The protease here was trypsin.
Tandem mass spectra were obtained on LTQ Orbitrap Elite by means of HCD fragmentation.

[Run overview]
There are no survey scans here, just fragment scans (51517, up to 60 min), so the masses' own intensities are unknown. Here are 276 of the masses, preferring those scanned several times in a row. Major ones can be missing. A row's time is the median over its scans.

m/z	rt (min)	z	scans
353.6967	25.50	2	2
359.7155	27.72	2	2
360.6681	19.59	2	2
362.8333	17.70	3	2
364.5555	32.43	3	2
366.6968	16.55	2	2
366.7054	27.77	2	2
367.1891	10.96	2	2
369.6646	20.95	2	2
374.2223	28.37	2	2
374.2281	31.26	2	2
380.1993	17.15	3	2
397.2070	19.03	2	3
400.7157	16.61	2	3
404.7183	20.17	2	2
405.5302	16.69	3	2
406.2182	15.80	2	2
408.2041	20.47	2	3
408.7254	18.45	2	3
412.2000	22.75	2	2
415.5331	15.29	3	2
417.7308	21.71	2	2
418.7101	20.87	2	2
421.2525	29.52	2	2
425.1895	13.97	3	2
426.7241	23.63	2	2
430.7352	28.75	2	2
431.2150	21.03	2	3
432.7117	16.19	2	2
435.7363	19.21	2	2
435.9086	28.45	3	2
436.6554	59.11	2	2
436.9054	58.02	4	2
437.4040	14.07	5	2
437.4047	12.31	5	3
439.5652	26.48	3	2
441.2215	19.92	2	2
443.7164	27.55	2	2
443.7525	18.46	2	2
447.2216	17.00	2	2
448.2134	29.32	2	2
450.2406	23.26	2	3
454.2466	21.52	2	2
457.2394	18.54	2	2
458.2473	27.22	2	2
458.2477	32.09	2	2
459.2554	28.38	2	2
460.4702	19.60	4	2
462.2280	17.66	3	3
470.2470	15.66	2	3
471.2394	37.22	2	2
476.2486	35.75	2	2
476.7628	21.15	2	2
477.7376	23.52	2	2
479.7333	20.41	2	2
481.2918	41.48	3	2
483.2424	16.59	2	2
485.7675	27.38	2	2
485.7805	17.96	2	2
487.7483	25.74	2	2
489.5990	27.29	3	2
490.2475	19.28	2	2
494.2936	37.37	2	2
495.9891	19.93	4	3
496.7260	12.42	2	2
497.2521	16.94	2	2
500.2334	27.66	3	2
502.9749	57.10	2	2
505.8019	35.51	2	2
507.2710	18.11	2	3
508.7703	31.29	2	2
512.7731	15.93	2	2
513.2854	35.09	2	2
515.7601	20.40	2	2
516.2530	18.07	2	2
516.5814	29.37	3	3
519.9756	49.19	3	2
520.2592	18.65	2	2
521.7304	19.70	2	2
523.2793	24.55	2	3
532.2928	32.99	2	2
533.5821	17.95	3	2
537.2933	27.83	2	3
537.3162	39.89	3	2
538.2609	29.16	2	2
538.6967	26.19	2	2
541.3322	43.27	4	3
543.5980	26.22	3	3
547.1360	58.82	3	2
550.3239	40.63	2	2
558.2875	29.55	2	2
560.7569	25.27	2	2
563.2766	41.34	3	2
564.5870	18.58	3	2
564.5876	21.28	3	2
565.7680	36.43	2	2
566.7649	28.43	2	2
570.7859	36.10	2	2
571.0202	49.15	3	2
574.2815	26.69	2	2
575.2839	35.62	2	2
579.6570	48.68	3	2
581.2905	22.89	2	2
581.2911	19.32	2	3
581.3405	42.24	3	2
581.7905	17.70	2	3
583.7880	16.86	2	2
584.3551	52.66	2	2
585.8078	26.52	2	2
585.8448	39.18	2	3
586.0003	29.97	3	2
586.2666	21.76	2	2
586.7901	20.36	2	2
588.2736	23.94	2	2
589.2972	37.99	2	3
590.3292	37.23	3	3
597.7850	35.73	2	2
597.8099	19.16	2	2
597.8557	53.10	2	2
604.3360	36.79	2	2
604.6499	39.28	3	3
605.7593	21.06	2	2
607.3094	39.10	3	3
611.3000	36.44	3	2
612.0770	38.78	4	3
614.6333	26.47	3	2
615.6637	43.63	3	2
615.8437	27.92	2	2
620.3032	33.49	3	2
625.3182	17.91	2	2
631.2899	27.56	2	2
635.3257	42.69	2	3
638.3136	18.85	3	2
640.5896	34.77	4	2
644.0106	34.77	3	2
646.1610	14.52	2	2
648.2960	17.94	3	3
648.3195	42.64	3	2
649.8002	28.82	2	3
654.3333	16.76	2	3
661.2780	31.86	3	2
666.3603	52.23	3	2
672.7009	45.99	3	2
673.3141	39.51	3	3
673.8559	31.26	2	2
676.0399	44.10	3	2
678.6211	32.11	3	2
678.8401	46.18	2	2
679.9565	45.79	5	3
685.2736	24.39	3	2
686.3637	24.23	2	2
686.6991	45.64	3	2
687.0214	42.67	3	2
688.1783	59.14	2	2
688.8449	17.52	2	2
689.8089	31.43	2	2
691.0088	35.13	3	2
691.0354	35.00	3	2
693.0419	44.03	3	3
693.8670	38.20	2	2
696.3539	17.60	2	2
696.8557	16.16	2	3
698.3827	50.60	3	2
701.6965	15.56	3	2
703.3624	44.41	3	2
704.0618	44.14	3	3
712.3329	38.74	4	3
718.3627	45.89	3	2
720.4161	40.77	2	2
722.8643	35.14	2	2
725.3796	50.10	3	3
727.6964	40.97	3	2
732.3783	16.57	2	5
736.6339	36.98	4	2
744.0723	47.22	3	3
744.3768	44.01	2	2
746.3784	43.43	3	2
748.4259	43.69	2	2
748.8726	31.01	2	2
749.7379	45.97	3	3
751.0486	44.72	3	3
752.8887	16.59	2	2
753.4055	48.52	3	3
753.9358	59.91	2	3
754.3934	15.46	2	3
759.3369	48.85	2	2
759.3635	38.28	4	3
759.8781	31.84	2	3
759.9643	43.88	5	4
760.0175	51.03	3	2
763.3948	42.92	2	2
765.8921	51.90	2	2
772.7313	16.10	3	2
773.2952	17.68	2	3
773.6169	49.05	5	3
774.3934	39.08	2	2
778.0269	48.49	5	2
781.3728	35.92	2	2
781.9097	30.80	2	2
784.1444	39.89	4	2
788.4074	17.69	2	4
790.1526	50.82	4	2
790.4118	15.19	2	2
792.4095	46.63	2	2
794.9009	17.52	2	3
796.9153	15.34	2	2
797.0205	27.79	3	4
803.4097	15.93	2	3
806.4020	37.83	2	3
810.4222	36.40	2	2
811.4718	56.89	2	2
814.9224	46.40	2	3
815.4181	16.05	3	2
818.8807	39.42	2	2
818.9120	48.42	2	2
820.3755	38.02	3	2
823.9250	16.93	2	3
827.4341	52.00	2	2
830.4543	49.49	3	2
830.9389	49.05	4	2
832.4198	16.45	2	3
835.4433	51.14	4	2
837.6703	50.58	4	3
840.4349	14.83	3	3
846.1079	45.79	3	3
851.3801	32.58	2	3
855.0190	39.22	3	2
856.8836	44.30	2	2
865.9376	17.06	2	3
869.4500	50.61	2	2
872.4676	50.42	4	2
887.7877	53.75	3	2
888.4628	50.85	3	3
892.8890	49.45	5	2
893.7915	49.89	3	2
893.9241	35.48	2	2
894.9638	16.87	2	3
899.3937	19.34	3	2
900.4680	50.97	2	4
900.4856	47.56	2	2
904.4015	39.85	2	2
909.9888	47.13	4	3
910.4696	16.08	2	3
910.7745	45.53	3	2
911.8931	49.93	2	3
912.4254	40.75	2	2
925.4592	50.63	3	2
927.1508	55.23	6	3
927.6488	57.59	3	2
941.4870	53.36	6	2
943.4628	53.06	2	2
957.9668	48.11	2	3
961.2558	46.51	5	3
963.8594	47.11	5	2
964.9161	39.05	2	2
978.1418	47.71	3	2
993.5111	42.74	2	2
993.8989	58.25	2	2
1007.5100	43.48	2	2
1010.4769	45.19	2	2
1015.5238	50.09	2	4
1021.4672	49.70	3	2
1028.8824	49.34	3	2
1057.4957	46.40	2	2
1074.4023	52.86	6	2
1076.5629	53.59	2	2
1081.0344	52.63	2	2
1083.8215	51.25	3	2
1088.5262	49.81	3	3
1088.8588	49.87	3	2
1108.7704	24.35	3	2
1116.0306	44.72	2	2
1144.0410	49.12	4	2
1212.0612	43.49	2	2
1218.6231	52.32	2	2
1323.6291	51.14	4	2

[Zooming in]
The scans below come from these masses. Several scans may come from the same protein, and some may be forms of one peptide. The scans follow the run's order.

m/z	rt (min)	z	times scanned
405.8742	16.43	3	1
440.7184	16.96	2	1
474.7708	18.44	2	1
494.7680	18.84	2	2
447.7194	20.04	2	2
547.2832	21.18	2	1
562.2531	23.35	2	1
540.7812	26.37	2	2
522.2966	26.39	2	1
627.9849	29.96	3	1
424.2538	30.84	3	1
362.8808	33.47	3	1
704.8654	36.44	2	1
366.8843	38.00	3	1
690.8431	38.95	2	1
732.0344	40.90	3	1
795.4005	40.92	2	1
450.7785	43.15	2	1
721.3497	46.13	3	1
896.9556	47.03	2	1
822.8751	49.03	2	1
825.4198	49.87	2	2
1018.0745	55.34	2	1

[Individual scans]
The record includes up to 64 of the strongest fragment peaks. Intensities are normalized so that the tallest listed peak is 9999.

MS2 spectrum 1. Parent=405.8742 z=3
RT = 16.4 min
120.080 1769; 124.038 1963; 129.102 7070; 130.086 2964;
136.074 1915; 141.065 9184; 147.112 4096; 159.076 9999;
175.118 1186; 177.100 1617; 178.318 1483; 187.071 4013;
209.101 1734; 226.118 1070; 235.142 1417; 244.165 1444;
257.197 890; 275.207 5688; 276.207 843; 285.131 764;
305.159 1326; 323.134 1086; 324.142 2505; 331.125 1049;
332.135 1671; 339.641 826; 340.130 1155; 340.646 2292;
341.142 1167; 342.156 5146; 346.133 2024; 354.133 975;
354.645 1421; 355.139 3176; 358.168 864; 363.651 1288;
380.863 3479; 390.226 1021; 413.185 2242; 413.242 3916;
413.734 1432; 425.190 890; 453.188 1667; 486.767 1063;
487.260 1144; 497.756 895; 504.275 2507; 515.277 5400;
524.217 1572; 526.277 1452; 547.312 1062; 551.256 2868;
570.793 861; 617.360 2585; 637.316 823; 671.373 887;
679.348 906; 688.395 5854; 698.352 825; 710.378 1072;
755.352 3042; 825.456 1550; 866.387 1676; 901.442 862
Peptide: GEGFHAINDKK
Estimated confidence: high, 99%
Assignments:
y1: 147.11
y2: 275.21
y4: 504.28
y5: 617.36
y6: 688.40
y7: 825.46
y8^2+: 486.77
y9^2+: 515.28
b2: 187.07
y1-18: 129.10
y1-17: 130.09
y2-18: 257.20
y6-17: 671.37
y10-18^2+: 570.79
a2: 159.08
internal GFH: 342.16
immonium F: 120.08

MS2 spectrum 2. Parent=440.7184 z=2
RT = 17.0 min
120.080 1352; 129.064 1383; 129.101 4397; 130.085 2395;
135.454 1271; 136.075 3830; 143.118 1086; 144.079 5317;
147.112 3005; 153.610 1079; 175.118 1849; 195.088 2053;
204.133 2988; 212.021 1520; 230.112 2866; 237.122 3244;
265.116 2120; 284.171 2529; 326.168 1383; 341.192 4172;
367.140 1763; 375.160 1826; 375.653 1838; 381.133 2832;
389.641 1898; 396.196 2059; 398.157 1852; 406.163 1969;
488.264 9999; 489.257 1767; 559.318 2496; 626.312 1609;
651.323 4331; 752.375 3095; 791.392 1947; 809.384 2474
Peptide: AGTYFGHK
Estimated confidence: high, 99%
Assignments:
y1: 147.11
y2: 284.17
y3: 341.19
y4: 488.26
y5: 651.32
y5^2+: 326.17
y6: 752.38
y7: 809.38
b2: 129.06
b3: 230.11
y1-18: 129.10
y1-17: 130.09
y7-18: 791.39
y7-18^2+: 396.20
b4-18: 375.16
internal GH: 195.09
internal TY-28: 237.12
internal TY: 265.12
immonium F: 120.08
immonium Y: 136.08

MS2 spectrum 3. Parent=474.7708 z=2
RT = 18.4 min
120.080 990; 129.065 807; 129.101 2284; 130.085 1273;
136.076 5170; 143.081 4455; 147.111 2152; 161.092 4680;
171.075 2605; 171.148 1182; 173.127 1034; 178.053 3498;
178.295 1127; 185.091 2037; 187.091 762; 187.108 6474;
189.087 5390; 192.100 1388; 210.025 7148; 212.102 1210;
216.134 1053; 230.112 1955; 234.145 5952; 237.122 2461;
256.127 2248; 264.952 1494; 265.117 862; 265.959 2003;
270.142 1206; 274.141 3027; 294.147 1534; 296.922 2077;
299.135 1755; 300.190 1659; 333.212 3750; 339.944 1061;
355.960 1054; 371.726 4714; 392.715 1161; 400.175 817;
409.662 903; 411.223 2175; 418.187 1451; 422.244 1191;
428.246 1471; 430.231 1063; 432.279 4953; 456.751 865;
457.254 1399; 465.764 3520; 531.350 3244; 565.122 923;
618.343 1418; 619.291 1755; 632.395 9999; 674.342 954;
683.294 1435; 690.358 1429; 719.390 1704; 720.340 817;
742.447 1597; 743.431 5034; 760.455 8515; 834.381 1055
Peptide: STQTVVVSK
Estimated confidence: high, 99%
Assignments:
y1: 147.11
y2: 234.15
y3: 333.21
y4: 432.28
y5: 531.35
y6: 632.40
y7: 760.46
b2: 189.09
b4: 418.19
y1-18: 129.10
y1-17: 130.09
y2-18: 216.13
y7-18: 742.45
y7-17: 743.43
y7-18^2+: 371.73
y8-18^2+: 422.24
b2-18: 171.08
b3-18: 299.14
b4-18: 400.18
a2: 161.09
parent-18^2+: 465.76
internal VS: 187.11
internal TQ-18: 212.10
internal TQ: 230.11
internal TVV: 300.19
internal QTVV: 428.25
internal TQTV: 430.23

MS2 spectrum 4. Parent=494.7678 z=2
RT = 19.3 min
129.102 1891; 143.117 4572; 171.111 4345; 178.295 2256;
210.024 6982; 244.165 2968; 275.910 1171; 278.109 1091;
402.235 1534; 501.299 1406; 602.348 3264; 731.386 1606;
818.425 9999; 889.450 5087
Peptide: VASETVSAPK
Estimated confidence: high, 99%
Assignments:
y2: 244.17
y4: 402.24
y5: 501.30
y6: 602.35
y7: 731.39
y8: 818.43
y9: 889.45
b2: 171.11
y1-18: 129.10
a2: 143.12

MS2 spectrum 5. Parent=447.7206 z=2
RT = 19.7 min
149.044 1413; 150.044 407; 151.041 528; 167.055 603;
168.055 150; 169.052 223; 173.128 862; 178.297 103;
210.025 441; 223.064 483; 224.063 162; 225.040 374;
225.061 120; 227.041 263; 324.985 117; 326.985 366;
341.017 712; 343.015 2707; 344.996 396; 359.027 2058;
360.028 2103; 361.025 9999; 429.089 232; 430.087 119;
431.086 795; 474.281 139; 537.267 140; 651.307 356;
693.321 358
Peptide: SLNTMAEK isolated at M+1
Estimated confidence: low, 45%
Assignments:
y6: 693.32
a2: 173.13

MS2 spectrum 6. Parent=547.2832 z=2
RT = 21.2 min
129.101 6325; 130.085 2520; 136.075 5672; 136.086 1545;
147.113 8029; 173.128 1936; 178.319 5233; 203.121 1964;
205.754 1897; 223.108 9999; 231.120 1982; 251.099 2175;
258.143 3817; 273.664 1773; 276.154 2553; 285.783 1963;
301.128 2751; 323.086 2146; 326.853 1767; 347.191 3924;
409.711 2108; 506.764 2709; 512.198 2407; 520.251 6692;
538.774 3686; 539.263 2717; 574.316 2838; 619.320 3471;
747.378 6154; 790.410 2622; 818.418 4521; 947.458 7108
Peptide: RTFDVQAEK
Estimated confidence: high, 99%
Assignments:
y1: 147.11
y2: 276.15
y3: 347.19
y5: 574.32
b4: 520.25
b5: 619.32
b6: 747.38
b7: 818.42
b7^2+: 409.71
b8: 947.46
y1-18: 129.10
y1-17: 130.09
y2-18: 258.14
parent-17^2+: 538.77

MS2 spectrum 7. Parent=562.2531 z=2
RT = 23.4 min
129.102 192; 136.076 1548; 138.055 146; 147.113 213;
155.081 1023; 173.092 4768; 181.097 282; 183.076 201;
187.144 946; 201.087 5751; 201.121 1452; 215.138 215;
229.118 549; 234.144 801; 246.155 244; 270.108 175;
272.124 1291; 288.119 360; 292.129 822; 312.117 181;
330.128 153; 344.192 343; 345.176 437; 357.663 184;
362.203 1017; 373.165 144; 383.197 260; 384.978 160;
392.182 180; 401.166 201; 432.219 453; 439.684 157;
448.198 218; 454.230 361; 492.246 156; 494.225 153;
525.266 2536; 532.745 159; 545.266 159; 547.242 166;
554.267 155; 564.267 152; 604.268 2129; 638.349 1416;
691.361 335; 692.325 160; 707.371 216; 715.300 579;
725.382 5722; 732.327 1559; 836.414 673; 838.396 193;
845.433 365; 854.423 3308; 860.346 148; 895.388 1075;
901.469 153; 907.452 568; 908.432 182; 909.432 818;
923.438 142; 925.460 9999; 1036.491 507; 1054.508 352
Peptide: DLYQGDGEAR
Estimated confidence: high, 99%
Assignments:
y2: 246.16
y4: 432.22
y5: 547.24
y6: 604.27
y7: 732.33
y8: 895.39
y8^2+: 448.20
b2: 229.12
b3: 392.18
y7-17: 715.30
y7-18^2+: 357.66
y8-17^2+: 439.68
b8-18: 860.35
a2: 201.12
immonium Y: 136.08

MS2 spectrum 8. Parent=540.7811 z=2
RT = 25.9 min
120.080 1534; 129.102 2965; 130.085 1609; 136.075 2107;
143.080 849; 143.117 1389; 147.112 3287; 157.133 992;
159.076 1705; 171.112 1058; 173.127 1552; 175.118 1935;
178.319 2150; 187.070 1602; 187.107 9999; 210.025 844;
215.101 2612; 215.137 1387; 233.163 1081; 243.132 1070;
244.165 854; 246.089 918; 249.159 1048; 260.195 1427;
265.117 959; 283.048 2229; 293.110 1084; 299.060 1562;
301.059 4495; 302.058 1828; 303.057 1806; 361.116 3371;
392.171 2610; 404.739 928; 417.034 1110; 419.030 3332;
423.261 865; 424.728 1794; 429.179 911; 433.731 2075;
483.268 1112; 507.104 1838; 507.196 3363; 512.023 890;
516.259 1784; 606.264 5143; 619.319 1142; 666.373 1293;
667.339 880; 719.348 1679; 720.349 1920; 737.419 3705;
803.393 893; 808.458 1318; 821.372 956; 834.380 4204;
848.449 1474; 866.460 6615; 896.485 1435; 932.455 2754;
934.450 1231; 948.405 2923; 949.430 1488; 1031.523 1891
Peptide: DVEADKYIK
Estimated confidence: high, 99%
Assignments:
y1: 147.11
y2: 260.20
y3: 423.26
y5: 666.37
y6: 737.42
y7: 866.46
y7^2+: 433.73
y8^2+: 483.27
b2: 215.10
b7: 821.37
b8: 934.45
y1-18: 129.10
y1-17: 130.09
y7-18: 848.45
y7-18^2+: 424.73
a2: 187.11
immonium Y: 136.08
Another precursor seems to contribute: MNDLVDGC(cam)R, charge 2, m/z 540.23; its peaks: y1 175.12, b2 246.09, b3 361.12, y3 392.17, y4 507.20, y5 606.26, y6 719.35, y7 834.38

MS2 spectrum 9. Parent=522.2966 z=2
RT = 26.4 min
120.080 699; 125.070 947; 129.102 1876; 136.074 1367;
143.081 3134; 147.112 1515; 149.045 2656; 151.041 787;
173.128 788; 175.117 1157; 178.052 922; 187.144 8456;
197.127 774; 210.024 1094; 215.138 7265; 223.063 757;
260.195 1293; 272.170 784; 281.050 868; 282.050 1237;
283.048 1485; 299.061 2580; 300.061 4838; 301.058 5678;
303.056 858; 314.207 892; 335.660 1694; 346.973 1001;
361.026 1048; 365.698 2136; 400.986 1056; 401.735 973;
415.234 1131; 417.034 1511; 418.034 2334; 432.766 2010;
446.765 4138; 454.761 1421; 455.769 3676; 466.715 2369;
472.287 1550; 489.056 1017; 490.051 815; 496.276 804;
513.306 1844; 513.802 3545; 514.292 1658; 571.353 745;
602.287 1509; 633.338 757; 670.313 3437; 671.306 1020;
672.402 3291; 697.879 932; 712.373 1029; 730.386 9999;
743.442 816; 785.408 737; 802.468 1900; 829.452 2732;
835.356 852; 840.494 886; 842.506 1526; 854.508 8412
Peptide: TIVPHTTFK
Estimated confidence: high, 98%
Assignments:
y1: 147.11
y4: 496.28
y5: 633.34
y6: 730.39
y6^2+: 365.70
y7: 829.45
y7^2+: 415.23
b2: 215.14
b3: 314.21
y1-18: 129.10
y6-18: 712.37
b2-18: 197.13
a2: 187.14
immonium F: 120.08

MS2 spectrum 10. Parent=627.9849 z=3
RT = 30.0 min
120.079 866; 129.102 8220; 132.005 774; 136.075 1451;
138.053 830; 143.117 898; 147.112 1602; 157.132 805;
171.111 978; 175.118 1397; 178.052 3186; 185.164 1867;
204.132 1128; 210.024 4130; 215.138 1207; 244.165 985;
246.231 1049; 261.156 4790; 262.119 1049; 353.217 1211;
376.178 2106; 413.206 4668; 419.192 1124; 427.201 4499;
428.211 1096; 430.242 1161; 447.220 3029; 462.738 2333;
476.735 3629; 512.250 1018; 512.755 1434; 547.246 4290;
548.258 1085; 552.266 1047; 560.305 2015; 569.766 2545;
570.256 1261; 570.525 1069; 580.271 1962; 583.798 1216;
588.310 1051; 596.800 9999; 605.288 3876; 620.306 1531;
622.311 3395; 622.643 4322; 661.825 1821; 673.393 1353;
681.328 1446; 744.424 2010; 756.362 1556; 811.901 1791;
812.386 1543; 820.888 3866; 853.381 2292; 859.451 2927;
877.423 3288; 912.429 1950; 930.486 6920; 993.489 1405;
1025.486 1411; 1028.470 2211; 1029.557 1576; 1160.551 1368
Peptide: KLEGC(cam)QHVADAIIADGGK
Estimated confidence: high, 99%
Assignments:
y1: 147.11
y2: 204.13
y3: 261.16
y4: 376.18
y5: 447.22
y6: 560.31
y7: 673.39
y8: 744.42
y9: 859.45
y10: 930.49
y11: 1029.56
y15^2+: 756.36
y16^2+: 820.89
y17^2+: 877.42
b7^2+: 427.20
b8^2+: 476.74
b9^2+: 512.25
b10^2+: 569.77
b11^2+: 605.29
b12^2+: 661.83
y1-18: 129.10
y16-17^2+: 812.39
b3-18: 353.22
parent-17^3+: 622.31
internal VA-28: 143.12
internal VA: 171.11
parent-17^3+ isotope: 622.64

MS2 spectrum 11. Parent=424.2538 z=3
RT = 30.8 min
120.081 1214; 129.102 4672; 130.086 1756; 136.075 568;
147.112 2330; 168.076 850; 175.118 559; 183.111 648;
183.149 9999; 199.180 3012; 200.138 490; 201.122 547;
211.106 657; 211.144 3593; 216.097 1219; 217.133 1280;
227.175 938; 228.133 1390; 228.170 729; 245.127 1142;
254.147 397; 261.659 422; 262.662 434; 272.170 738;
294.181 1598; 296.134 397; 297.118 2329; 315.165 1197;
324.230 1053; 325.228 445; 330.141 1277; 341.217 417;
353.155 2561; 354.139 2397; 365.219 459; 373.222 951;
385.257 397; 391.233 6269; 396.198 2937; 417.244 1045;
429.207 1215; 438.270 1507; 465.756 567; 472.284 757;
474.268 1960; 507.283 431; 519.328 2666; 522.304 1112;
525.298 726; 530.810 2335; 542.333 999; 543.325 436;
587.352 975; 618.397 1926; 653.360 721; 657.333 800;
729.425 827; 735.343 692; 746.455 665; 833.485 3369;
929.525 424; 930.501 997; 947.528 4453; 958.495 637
Peptide: PIINSQVKPFK
Estimated confidence: high, 99%
Assignments:
y1: 147.11
y2: 294.18
y3: 391.23
y4: 519.33
y5: 618.40
y6: 746.46
y7: 833.49
y7^2+: 417.24
y8: 947.53
y8^2+: 474.27
y9^2+: 530.81
y10^2+: 587.35
b2: 211.14
b3: 324.23
b4: 438.27
b5: 525.30
b6: 653.36
y1-18: 129.10
y1-17: 130.09
y3-18: 373.22
y6-17: 729.43
y6-17^2+: 365.22
y8-18: 929.53
y8-17: 930.50
y8-17^2+: 465.76
a2: 183.15
internal II-28: 199.18
internal IN-28: 200.14
internal SQ: 216.10
internal PF-28: 217.13
internal II: 227.18
internal IN: 228.13
internal VK: 228.17
internal PF: 245.13
internal INS: 315.17
internal NSQ: 330.14
internal IIN: 341.22
internal NSQV: 429.21
immonium F: 120.08

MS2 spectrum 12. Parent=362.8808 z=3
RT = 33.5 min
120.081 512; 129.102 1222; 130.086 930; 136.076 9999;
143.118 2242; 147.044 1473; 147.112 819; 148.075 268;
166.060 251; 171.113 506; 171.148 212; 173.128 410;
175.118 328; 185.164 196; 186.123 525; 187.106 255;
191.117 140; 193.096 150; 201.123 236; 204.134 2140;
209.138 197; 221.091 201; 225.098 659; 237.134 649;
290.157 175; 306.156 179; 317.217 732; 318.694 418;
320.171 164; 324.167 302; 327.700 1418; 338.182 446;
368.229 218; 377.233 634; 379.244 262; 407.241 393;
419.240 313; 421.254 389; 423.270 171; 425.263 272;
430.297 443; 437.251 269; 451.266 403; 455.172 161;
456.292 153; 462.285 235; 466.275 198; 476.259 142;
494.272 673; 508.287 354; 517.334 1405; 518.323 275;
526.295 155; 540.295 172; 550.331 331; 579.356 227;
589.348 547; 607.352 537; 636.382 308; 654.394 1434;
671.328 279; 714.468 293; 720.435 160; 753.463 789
Peptide: YGIVHSLIGK
Estimated confidence: high, 99%
Assignments:
y1: 147.11
y2: 204.13
y3: 317.22
y4: 430.30
y5: 517.33
y6: 654.39
y6^2+: 327.70
y7: 753.46
y7^2+: 377.23
y9^2+: 462.29
b2: 221.09
y1-18: 129.10
y1-17: 130.09
y2-18: 186.12
y2-17: 187.11
y6-18: 636.38
y6-18^2+: 318.69
y7-18^2+: 368.23
y8-17^2+: 425.26
b6-18^2+: 320.17
a2: 193.10
internal GI-28: 143.12
internal GI: 171.11
internal SL-28: 173.13
internal SL: 201.12
internal VH-28: 209.14
internal HS: 225.10
internal VH: 237.13
internal VHS-18: 306.16
internal VHS: 324.17
internal HSL: 338.18
internal GIVH: 407.24
internal IVHS: 437.25
internal HSLI: 451.27
immonium Y: 136.08

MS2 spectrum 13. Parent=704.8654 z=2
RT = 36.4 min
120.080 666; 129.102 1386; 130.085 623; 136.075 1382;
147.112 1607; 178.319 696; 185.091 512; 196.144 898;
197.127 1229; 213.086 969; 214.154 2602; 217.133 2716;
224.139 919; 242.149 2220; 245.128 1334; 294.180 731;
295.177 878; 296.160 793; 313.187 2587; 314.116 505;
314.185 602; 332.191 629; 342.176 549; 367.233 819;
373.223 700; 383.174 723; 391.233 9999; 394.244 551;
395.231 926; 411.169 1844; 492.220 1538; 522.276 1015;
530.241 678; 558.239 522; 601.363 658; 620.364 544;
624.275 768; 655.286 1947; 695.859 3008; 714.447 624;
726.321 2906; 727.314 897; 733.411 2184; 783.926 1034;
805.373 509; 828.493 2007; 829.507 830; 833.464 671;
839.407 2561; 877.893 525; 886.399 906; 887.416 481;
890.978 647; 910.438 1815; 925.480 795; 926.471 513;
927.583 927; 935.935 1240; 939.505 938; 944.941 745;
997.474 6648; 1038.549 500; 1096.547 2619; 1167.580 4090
Peptide: QLAVSALAYC(cam)QGK
Estimated confidence: high, 99%
Assignments:
y1: 147.11
y3: 332.19
y4: 492.22
y5: 655.29
y6: 726.32
y7: 839.41
y8: 910.44
y9: 997.47
y10: 1096.55
y11: 1167.58
b2: 242.15
b3: 313.19
y1-18: 129.10
y1-17: 130.09
b2-18: 224.14
b3-18: 295.18
b3-17: 296.16
b4-18: 394.24
b4-17: 395.23
a2: 214.15
parent-18^2+: 695.86
immonium Y: 136.08

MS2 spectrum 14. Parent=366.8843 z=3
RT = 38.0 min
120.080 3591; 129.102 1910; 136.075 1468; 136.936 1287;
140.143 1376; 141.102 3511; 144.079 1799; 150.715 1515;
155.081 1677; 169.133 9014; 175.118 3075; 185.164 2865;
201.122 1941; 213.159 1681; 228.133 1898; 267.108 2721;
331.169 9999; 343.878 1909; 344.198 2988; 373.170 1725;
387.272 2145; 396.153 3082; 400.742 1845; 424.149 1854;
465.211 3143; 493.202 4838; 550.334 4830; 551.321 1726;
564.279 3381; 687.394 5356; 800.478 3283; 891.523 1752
Peptide: AGGILHYVLR
Estimated confidence: fairly high, 90%
Assignments:
y1: 175.12
y3: 387.27
y4: 550.33
y5: 687.39
y5^2+: 344.20
y6: 800.48
y6^2+: 400.74
internal GGI: 228.13
immonium Y: 136.08

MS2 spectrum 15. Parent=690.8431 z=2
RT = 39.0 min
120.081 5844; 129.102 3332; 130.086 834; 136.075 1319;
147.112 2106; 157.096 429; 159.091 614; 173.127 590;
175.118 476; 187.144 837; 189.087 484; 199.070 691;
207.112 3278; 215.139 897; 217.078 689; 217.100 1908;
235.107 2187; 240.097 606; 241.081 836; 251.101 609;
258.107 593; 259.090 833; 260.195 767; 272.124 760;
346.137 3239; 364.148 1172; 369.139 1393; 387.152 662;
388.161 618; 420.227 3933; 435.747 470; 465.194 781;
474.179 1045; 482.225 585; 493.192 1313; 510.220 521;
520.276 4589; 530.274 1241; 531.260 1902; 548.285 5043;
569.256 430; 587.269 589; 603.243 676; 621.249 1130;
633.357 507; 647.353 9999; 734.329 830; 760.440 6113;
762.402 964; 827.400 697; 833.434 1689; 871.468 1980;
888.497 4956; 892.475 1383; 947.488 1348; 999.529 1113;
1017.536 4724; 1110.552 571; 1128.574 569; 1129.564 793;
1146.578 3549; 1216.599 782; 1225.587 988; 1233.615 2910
Peptide: FSEEQIVQC(cam)IK
Estimated confidence: high, 99%
Assignments:
y1: 147.11
y2: 260.20
y3: 420.23
y4: 548.29
y5: 647.35
y6: 760.44
y7: 888.50
y8: 1017.54
y9: 1146.58
y10: 1233.62
b2: 235.11
b3: 364.15
b4: 493.19
b5: 621.25
b6: 734.33
y1-18: 129.10
y1-17: 130.09
y4-18: 530.27
y4-17: 531.26
y7-17: 871.47
y8-18: 999.53
y9-18: 1128.57
b3-18: 346.14
b5-18: 603.24
a2: 207.11
a4: 465.19
internal EQ-18: 240.10
internal EE-18: 241.08
internal EQ: 258.11
internal EE: 259.09
internal EEQ-18: 369.14
internal EEQ: 387.15
internal VQC(cam): 388.16
internal SEEQ: 474.18
immonium F: 120.08

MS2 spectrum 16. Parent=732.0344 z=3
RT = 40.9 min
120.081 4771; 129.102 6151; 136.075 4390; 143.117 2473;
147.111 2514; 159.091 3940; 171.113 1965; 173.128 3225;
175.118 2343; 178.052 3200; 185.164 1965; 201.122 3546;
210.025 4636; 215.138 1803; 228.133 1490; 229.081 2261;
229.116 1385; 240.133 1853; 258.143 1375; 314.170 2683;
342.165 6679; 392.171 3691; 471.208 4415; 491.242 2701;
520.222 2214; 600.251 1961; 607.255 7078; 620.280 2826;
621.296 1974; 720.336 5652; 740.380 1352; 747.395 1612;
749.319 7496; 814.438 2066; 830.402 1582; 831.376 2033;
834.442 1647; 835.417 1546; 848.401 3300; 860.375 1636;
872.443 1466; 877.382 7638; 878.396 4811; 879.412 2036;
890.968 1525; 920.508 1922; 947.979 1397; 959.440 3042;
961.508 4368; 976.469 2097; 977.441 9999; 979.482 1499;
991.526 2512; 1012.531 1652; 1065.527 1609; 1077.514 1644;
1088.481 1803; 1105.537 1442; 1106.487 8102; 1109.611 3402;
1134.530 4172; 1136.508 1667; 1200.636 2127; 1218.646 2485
Peptide: KLPNTPYFVGTVQEEVGC(cam)R
Estimated confidence: high, 99%
Assignments:
y1: 175.12
y3: 392.17
y4: 491.24
y5: 620.28
y6: 749.32
y7: 877.38
y8: 976.47
y9: 1077.51
y10: 1134.53
b7: 814.44
b8: 961.51
b11: 1218.65
y8-17: 959.44
b11-18: 1200.64
internal VGT-18: 240.13
internal VGT: 258.14
internal PNTPYF: 720.34
immonium F: 120.08
immonium Y: 136.08

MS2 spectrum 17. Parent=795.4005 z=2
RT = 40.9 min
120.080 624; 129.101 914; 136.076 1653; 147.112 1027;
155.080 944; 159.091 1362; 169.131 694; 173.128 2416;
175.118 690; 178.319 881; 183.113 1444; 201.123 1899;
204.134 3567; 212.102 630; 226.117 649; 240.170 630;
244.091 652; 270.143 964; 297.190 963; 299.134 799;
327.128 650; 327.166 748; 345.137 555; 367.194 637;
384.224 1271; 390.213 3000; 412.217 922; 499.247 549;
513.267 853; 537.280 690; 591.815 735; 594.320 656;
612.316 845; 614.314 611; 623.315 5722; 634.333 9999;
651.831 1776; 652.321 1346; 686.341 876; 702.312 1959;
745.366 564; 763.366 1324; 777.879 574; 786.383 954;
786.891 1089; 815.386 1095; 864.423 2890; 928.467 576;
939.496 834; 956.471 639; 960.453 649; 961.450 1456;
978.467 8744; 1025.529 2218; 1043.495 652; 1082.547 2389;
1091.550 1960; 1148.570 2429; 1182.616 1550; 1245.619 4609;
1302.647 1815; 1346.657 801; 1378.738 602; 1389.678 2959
Peptide: VTSGPGINTEPFWGK
Estimated confidence: high, 99%
Assignments:
y1: 147.11
y2: 204.13
y3: 390.21
y4: 537.28
y5: 634.33
y7: 864.42
y8: 978.47
y9: 1091.55
y10: 1148.57
y11: 1245.62
y11^2+: 623.32
y12: 1302.65
y12^2+: 651.83
y13: 1389.68
b2: 201.12
b6: 499.25
b10: 956.47
y1-18: 129.10
y6-18: 745.37
y8-18: 960.45
y11-18^2+: 614.31
y13-18^2+: 686.34
b2-18: 183.11
b3-18: 270.14
b4-18: 327.17
b7-18: 594.32
a2: 173.13
a10: 928.47
parent-17^2+: 786.89
internal GP: 155.08
internal GPG: 212.10
internal SGPG: 299.13
internal NTE-18: 327.13
internal NTE: 345.14
immonium F: 120.08
immonium W: 159.09

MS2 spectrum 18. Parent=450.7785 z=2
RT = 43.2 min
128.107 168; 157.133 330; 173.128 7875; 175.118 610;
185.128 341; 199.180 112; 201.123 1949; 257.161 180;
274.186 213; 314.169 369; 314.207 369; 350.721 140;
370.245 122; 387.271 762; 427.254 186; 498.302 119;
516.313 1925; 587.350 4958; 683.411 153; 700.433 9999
Peptide: SILAELVR
Estimated confidence: high, 99%
Assignments:
y1: 175.12
y2: 274.19
y3: 387.27
y4: 516.31
y5: 587.35
y6: 700.43
y6^2+: 350.72
b2: 201.12
b3: 314.21
y2-17: 257.16
y3-17: 370.25
y4-18: 498.30
y6-17: 683.41
a2: 173.13
internal LA-28: 157.13
internal LA: 185.13
internal LAE: 314.17
internal ILAE: 427.25

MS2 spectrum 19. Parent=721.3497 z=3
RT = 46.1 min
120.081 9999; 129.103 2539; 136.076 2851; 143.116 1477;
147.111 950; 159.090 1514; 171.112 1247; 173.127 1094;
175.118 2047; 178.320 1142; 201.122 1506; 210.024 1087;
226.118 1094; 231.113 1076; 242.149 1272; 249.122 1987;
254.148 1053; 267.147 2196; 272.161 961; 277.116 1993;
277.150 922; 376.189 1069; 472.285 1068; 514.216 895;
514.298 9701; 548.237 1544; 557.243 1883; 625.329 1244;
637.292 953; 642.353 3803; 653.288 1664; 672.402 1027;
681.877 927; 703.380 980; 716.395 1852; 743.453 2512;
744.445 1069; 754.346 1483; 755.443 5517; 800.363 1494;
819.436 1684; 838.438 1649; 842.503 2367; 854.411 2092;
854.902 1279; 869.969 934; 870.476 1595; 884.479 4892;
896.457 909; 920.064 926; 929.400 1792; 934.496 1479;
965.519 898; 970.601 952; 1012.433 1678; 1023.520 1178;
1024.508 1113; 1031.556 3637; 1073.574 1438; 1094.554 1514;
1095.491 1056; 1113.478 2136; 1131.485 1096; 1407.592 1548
Peptide: AEHLSDFETTFELQPLER
Estimated confidence: high, 99%
Assignments:
y1: 175.12
y4: 514.30
y5: 642.35
y6: 755.44
y7: 884.48
y8: 1031.56
b4^2+: 226.12
b6: 653.29
b7: 800.36
b8: 929.40
b10: 1131.49
b12: 1407.59
y5-17: 625.33
b9-18: 1012.43
b10-18: 1113.48
b10-18^2+: 557.24
internal LS-28: 173.13
internal LS: 201.12
internal TF-18: 231.11
internal LQ: 242.15
internal TF: 249.12
internal FE: 277.12
immonium F: 120.08

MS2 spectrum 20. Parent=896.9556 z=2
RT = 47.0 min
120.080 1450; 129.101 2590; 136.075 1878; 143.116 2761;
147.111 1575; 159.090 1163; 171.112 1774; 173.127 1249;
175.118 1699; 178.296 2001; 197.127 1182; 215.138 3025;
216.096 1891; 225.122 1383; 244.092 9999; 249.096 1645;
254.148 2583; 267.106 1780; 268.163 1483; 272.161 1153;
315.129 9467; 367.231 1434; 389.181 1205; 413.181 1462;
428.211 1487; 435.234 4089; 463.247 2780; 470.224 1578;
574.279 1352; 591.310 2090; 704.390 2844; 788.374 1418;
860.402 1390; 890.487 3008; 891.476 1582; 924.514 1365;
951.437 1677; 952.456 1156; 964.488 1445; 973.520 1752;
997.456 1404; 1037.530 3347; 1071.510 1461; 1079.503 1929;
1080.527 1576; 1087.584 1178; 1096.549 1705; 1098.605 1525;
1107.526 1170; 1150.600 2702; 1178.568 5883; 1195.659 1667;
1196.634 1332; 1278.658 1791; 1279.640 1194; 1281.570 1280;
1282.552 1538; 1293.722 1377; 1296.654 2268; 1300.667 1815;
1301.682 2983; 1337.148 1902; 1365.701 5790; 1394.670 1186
Peptide: NEAISQLM(ox)SVIQGATSK
Estimated confidence: high, 99%
Assignments:
y1: 147.11
y5: 463.25
y6: 591.31
y7: 704.39
y9: 890.49
y10: 1037.53
y11: 1150.60
y12: 1278.66
y13: 1365.70
b2: 244.09
b3: 315.13
b4: 428.21
y1-18: 129.10
y6-17: 574.28
y10-64: 973.52
b10-18: 1071.51
a2: 216.10
internal AIS-18: 254.15
internal AIS: 272.16
internal QLM(ox): 389.18

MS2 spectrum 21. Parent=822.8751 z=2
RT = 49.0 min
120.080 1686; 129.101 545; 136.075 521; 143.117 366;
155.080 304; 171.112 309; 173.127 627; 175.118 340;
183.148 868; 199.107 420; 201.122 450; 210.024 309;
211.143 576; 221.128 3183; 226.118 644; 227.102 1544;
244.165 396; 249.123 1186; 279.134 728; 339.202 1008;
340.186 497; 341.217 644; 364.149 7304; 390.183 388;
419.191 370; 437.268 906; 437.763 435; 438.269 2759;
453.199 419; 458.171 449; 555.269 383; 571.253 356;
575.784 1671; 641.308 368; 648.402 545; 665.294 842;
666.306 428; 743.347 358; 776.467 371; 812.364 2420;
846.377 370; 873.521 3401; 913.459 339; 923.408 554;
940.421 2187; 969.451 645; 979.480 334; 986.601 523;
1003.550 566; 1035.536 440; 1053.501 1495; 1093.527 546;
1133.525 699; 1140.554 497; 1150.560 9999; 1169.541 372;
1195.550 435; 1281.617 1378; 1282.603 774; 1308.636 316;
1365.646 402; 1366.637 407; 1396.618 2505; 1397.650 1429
Peptide: TFDMPLQFNNFRD
Estimated confidence: high, 99%
Assignments:
y5: 665.29
y6: 812.36
y7: 940.42
y8: 1053.50
y9: 1150.56
y9^2+: 575.78
y10: 1281.62
y10^2+: 641.31
y11: 1396.62
b2: 249.12
b3: 364.15
y7-17: 923.41
y9-17: 1133.53
a2: 221.13
internal PL-28: 183.15
internal PL: 211.14
internal PLQ: 339.20
immonium F: 120.08

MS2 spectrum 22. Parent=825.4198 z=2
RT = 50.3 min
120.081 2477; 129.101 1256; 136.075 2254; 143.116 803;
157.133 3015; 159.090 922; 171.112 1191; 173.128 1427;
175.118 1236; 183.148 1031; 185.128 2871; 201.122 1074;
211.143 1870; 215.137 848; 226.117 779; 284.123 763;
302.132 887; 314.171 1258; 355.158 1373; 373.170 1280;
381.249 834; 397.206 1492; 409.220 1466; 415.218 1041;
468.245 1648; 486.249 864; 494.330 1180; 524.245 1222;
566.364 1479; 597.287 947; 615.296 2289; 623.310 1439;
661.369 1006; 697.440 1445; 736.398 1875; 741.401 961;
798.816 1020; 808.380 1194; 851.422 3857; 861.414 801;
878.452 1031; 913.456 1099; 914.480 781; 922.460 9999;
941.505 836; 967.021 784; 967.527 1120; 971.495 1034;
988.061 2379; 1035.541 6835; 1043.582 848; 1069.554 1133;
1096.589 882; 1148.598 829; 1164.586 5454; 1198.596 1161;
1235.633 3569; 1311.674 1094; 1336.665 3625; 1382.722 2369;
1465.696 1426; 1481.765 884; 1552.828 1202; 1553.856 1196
Peptide: ALETAEIADIVDAYR
Estimated confidence: high, 99%
Assignments:
y1: 175.12
y3: 409.22
y4: 524.25
y5: 623.31
y6: 736.40
y7: 851.42
y8: 922.46
y9: 1035.54
y10: 1164.59
y11: 1235.63
y12: 1336.67
y13: 1465.70
b2: 185.13
b3: 314.17
b4: 415.22
b5: 486.25
b6: 615.30
b4-18: 397.21
b5-18: 468.25
b6-18: 597.29
a2: 157.13
internal ETA-18: 284.12
internal ETA: 302.13
immonium Y: 136.08

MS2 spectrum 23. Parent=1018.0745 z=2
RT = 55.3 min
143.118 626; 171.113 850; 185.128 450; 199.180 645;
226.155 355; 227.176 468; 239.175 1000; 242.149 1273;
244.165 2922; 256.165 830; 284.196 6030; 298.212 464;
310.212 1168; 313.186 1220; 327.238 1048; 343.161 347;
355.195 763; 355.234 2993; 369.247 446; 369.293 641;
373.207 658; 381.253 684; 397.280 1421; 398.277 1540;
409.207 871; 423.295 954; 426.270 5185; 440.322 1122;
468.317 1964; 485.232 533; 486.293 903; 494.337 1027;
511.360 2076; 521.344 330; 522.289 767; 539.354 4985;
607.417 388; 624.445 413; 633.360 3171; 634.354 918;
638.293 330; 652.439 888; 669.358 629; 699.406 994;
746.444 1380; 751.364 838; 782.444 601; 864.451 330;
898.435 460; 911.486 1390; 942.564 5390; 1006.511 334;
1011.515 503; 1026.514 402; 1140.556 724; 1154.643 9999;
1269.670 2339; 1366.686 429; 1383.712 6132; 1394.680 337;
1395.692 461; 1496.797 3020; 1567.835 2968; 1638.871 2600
Peptide: GLLIAAINDPDPVIFLEPK
Estimated confidence: high, 99%
Assignments:
y2: 244.17
y3: 373.21
y4: 486.29
y5: 633.36
y6: 746.44
y8: 942.56
y10: 1154.64
y11: 1269.67
y12: 1383.71
y13: 1496.80
y14: 1567.84
y15: 1638.87
b2: 171.11
b3: 284.20
b4: 397.28
b5: 468.32
b6: 539.35
b7: 652.44
y2-18: 226.16
y3-18: 355.20
y12-17: 1366.69
b6-18: 521.34
a2: 143.12
a5: 440.32
a6: 511.36
a7: 624.45
internal IA: 185.13
internal LL-28: 199.18
internal LL: 227.18
internal IAA: 256.17
internal LIA: 298.21
internal PVI: 310.21
internal IND: 343.16
internal LIAA: 369.25
internal PDPV: 409.21
internal PDPVI: 522.29
internal PDPVIF: 669.36
internal PVIFLE: 699.41

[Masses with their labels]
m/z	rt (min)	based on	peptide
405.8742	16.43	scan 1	GEGFHAINDKK
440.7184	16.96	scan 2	AGTYFGHK
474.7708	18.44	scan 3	STQTVVVSK
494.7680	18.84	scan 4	VASETVSAPK
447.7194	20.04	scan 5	SLNTMAEK isolated at M+1 (only a guess)
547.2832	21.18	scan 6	RTFDVQAEK
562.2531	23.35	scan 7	DLYQGDGEAR
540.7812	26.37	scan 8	DVEADKYIK
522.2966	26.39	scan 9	TIVPHTTFK
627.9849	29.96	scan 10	KLEGC(cam)QHVADAIIADGGK
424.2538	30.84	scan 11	PIINSQVKPFK
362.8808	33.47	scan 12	YGIVHSLIGK
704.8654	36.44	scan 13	QLAVSALAYC(cam)QGK
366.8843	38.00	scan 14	AGGILHYVLR
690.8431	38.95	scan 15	FSEEQIVQC(cam)IK
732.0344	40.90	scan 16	KLPNTPYFVGTVQEEVGC(cam)R
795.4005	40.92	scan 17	VTSGPGINTEPFWGK
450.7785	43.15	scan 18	SILAELVR
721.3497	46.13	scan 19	AEHLSDFETTFELQPLER
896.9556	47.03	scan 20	NEAISQLM(ox)SVIQGATSK
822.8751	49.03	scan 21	TFDMPLQFNNFRD
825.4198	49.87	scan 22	ALETAEIADIVDAYR
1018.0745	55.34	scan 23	GLLIAAINDPDPVIFLEPK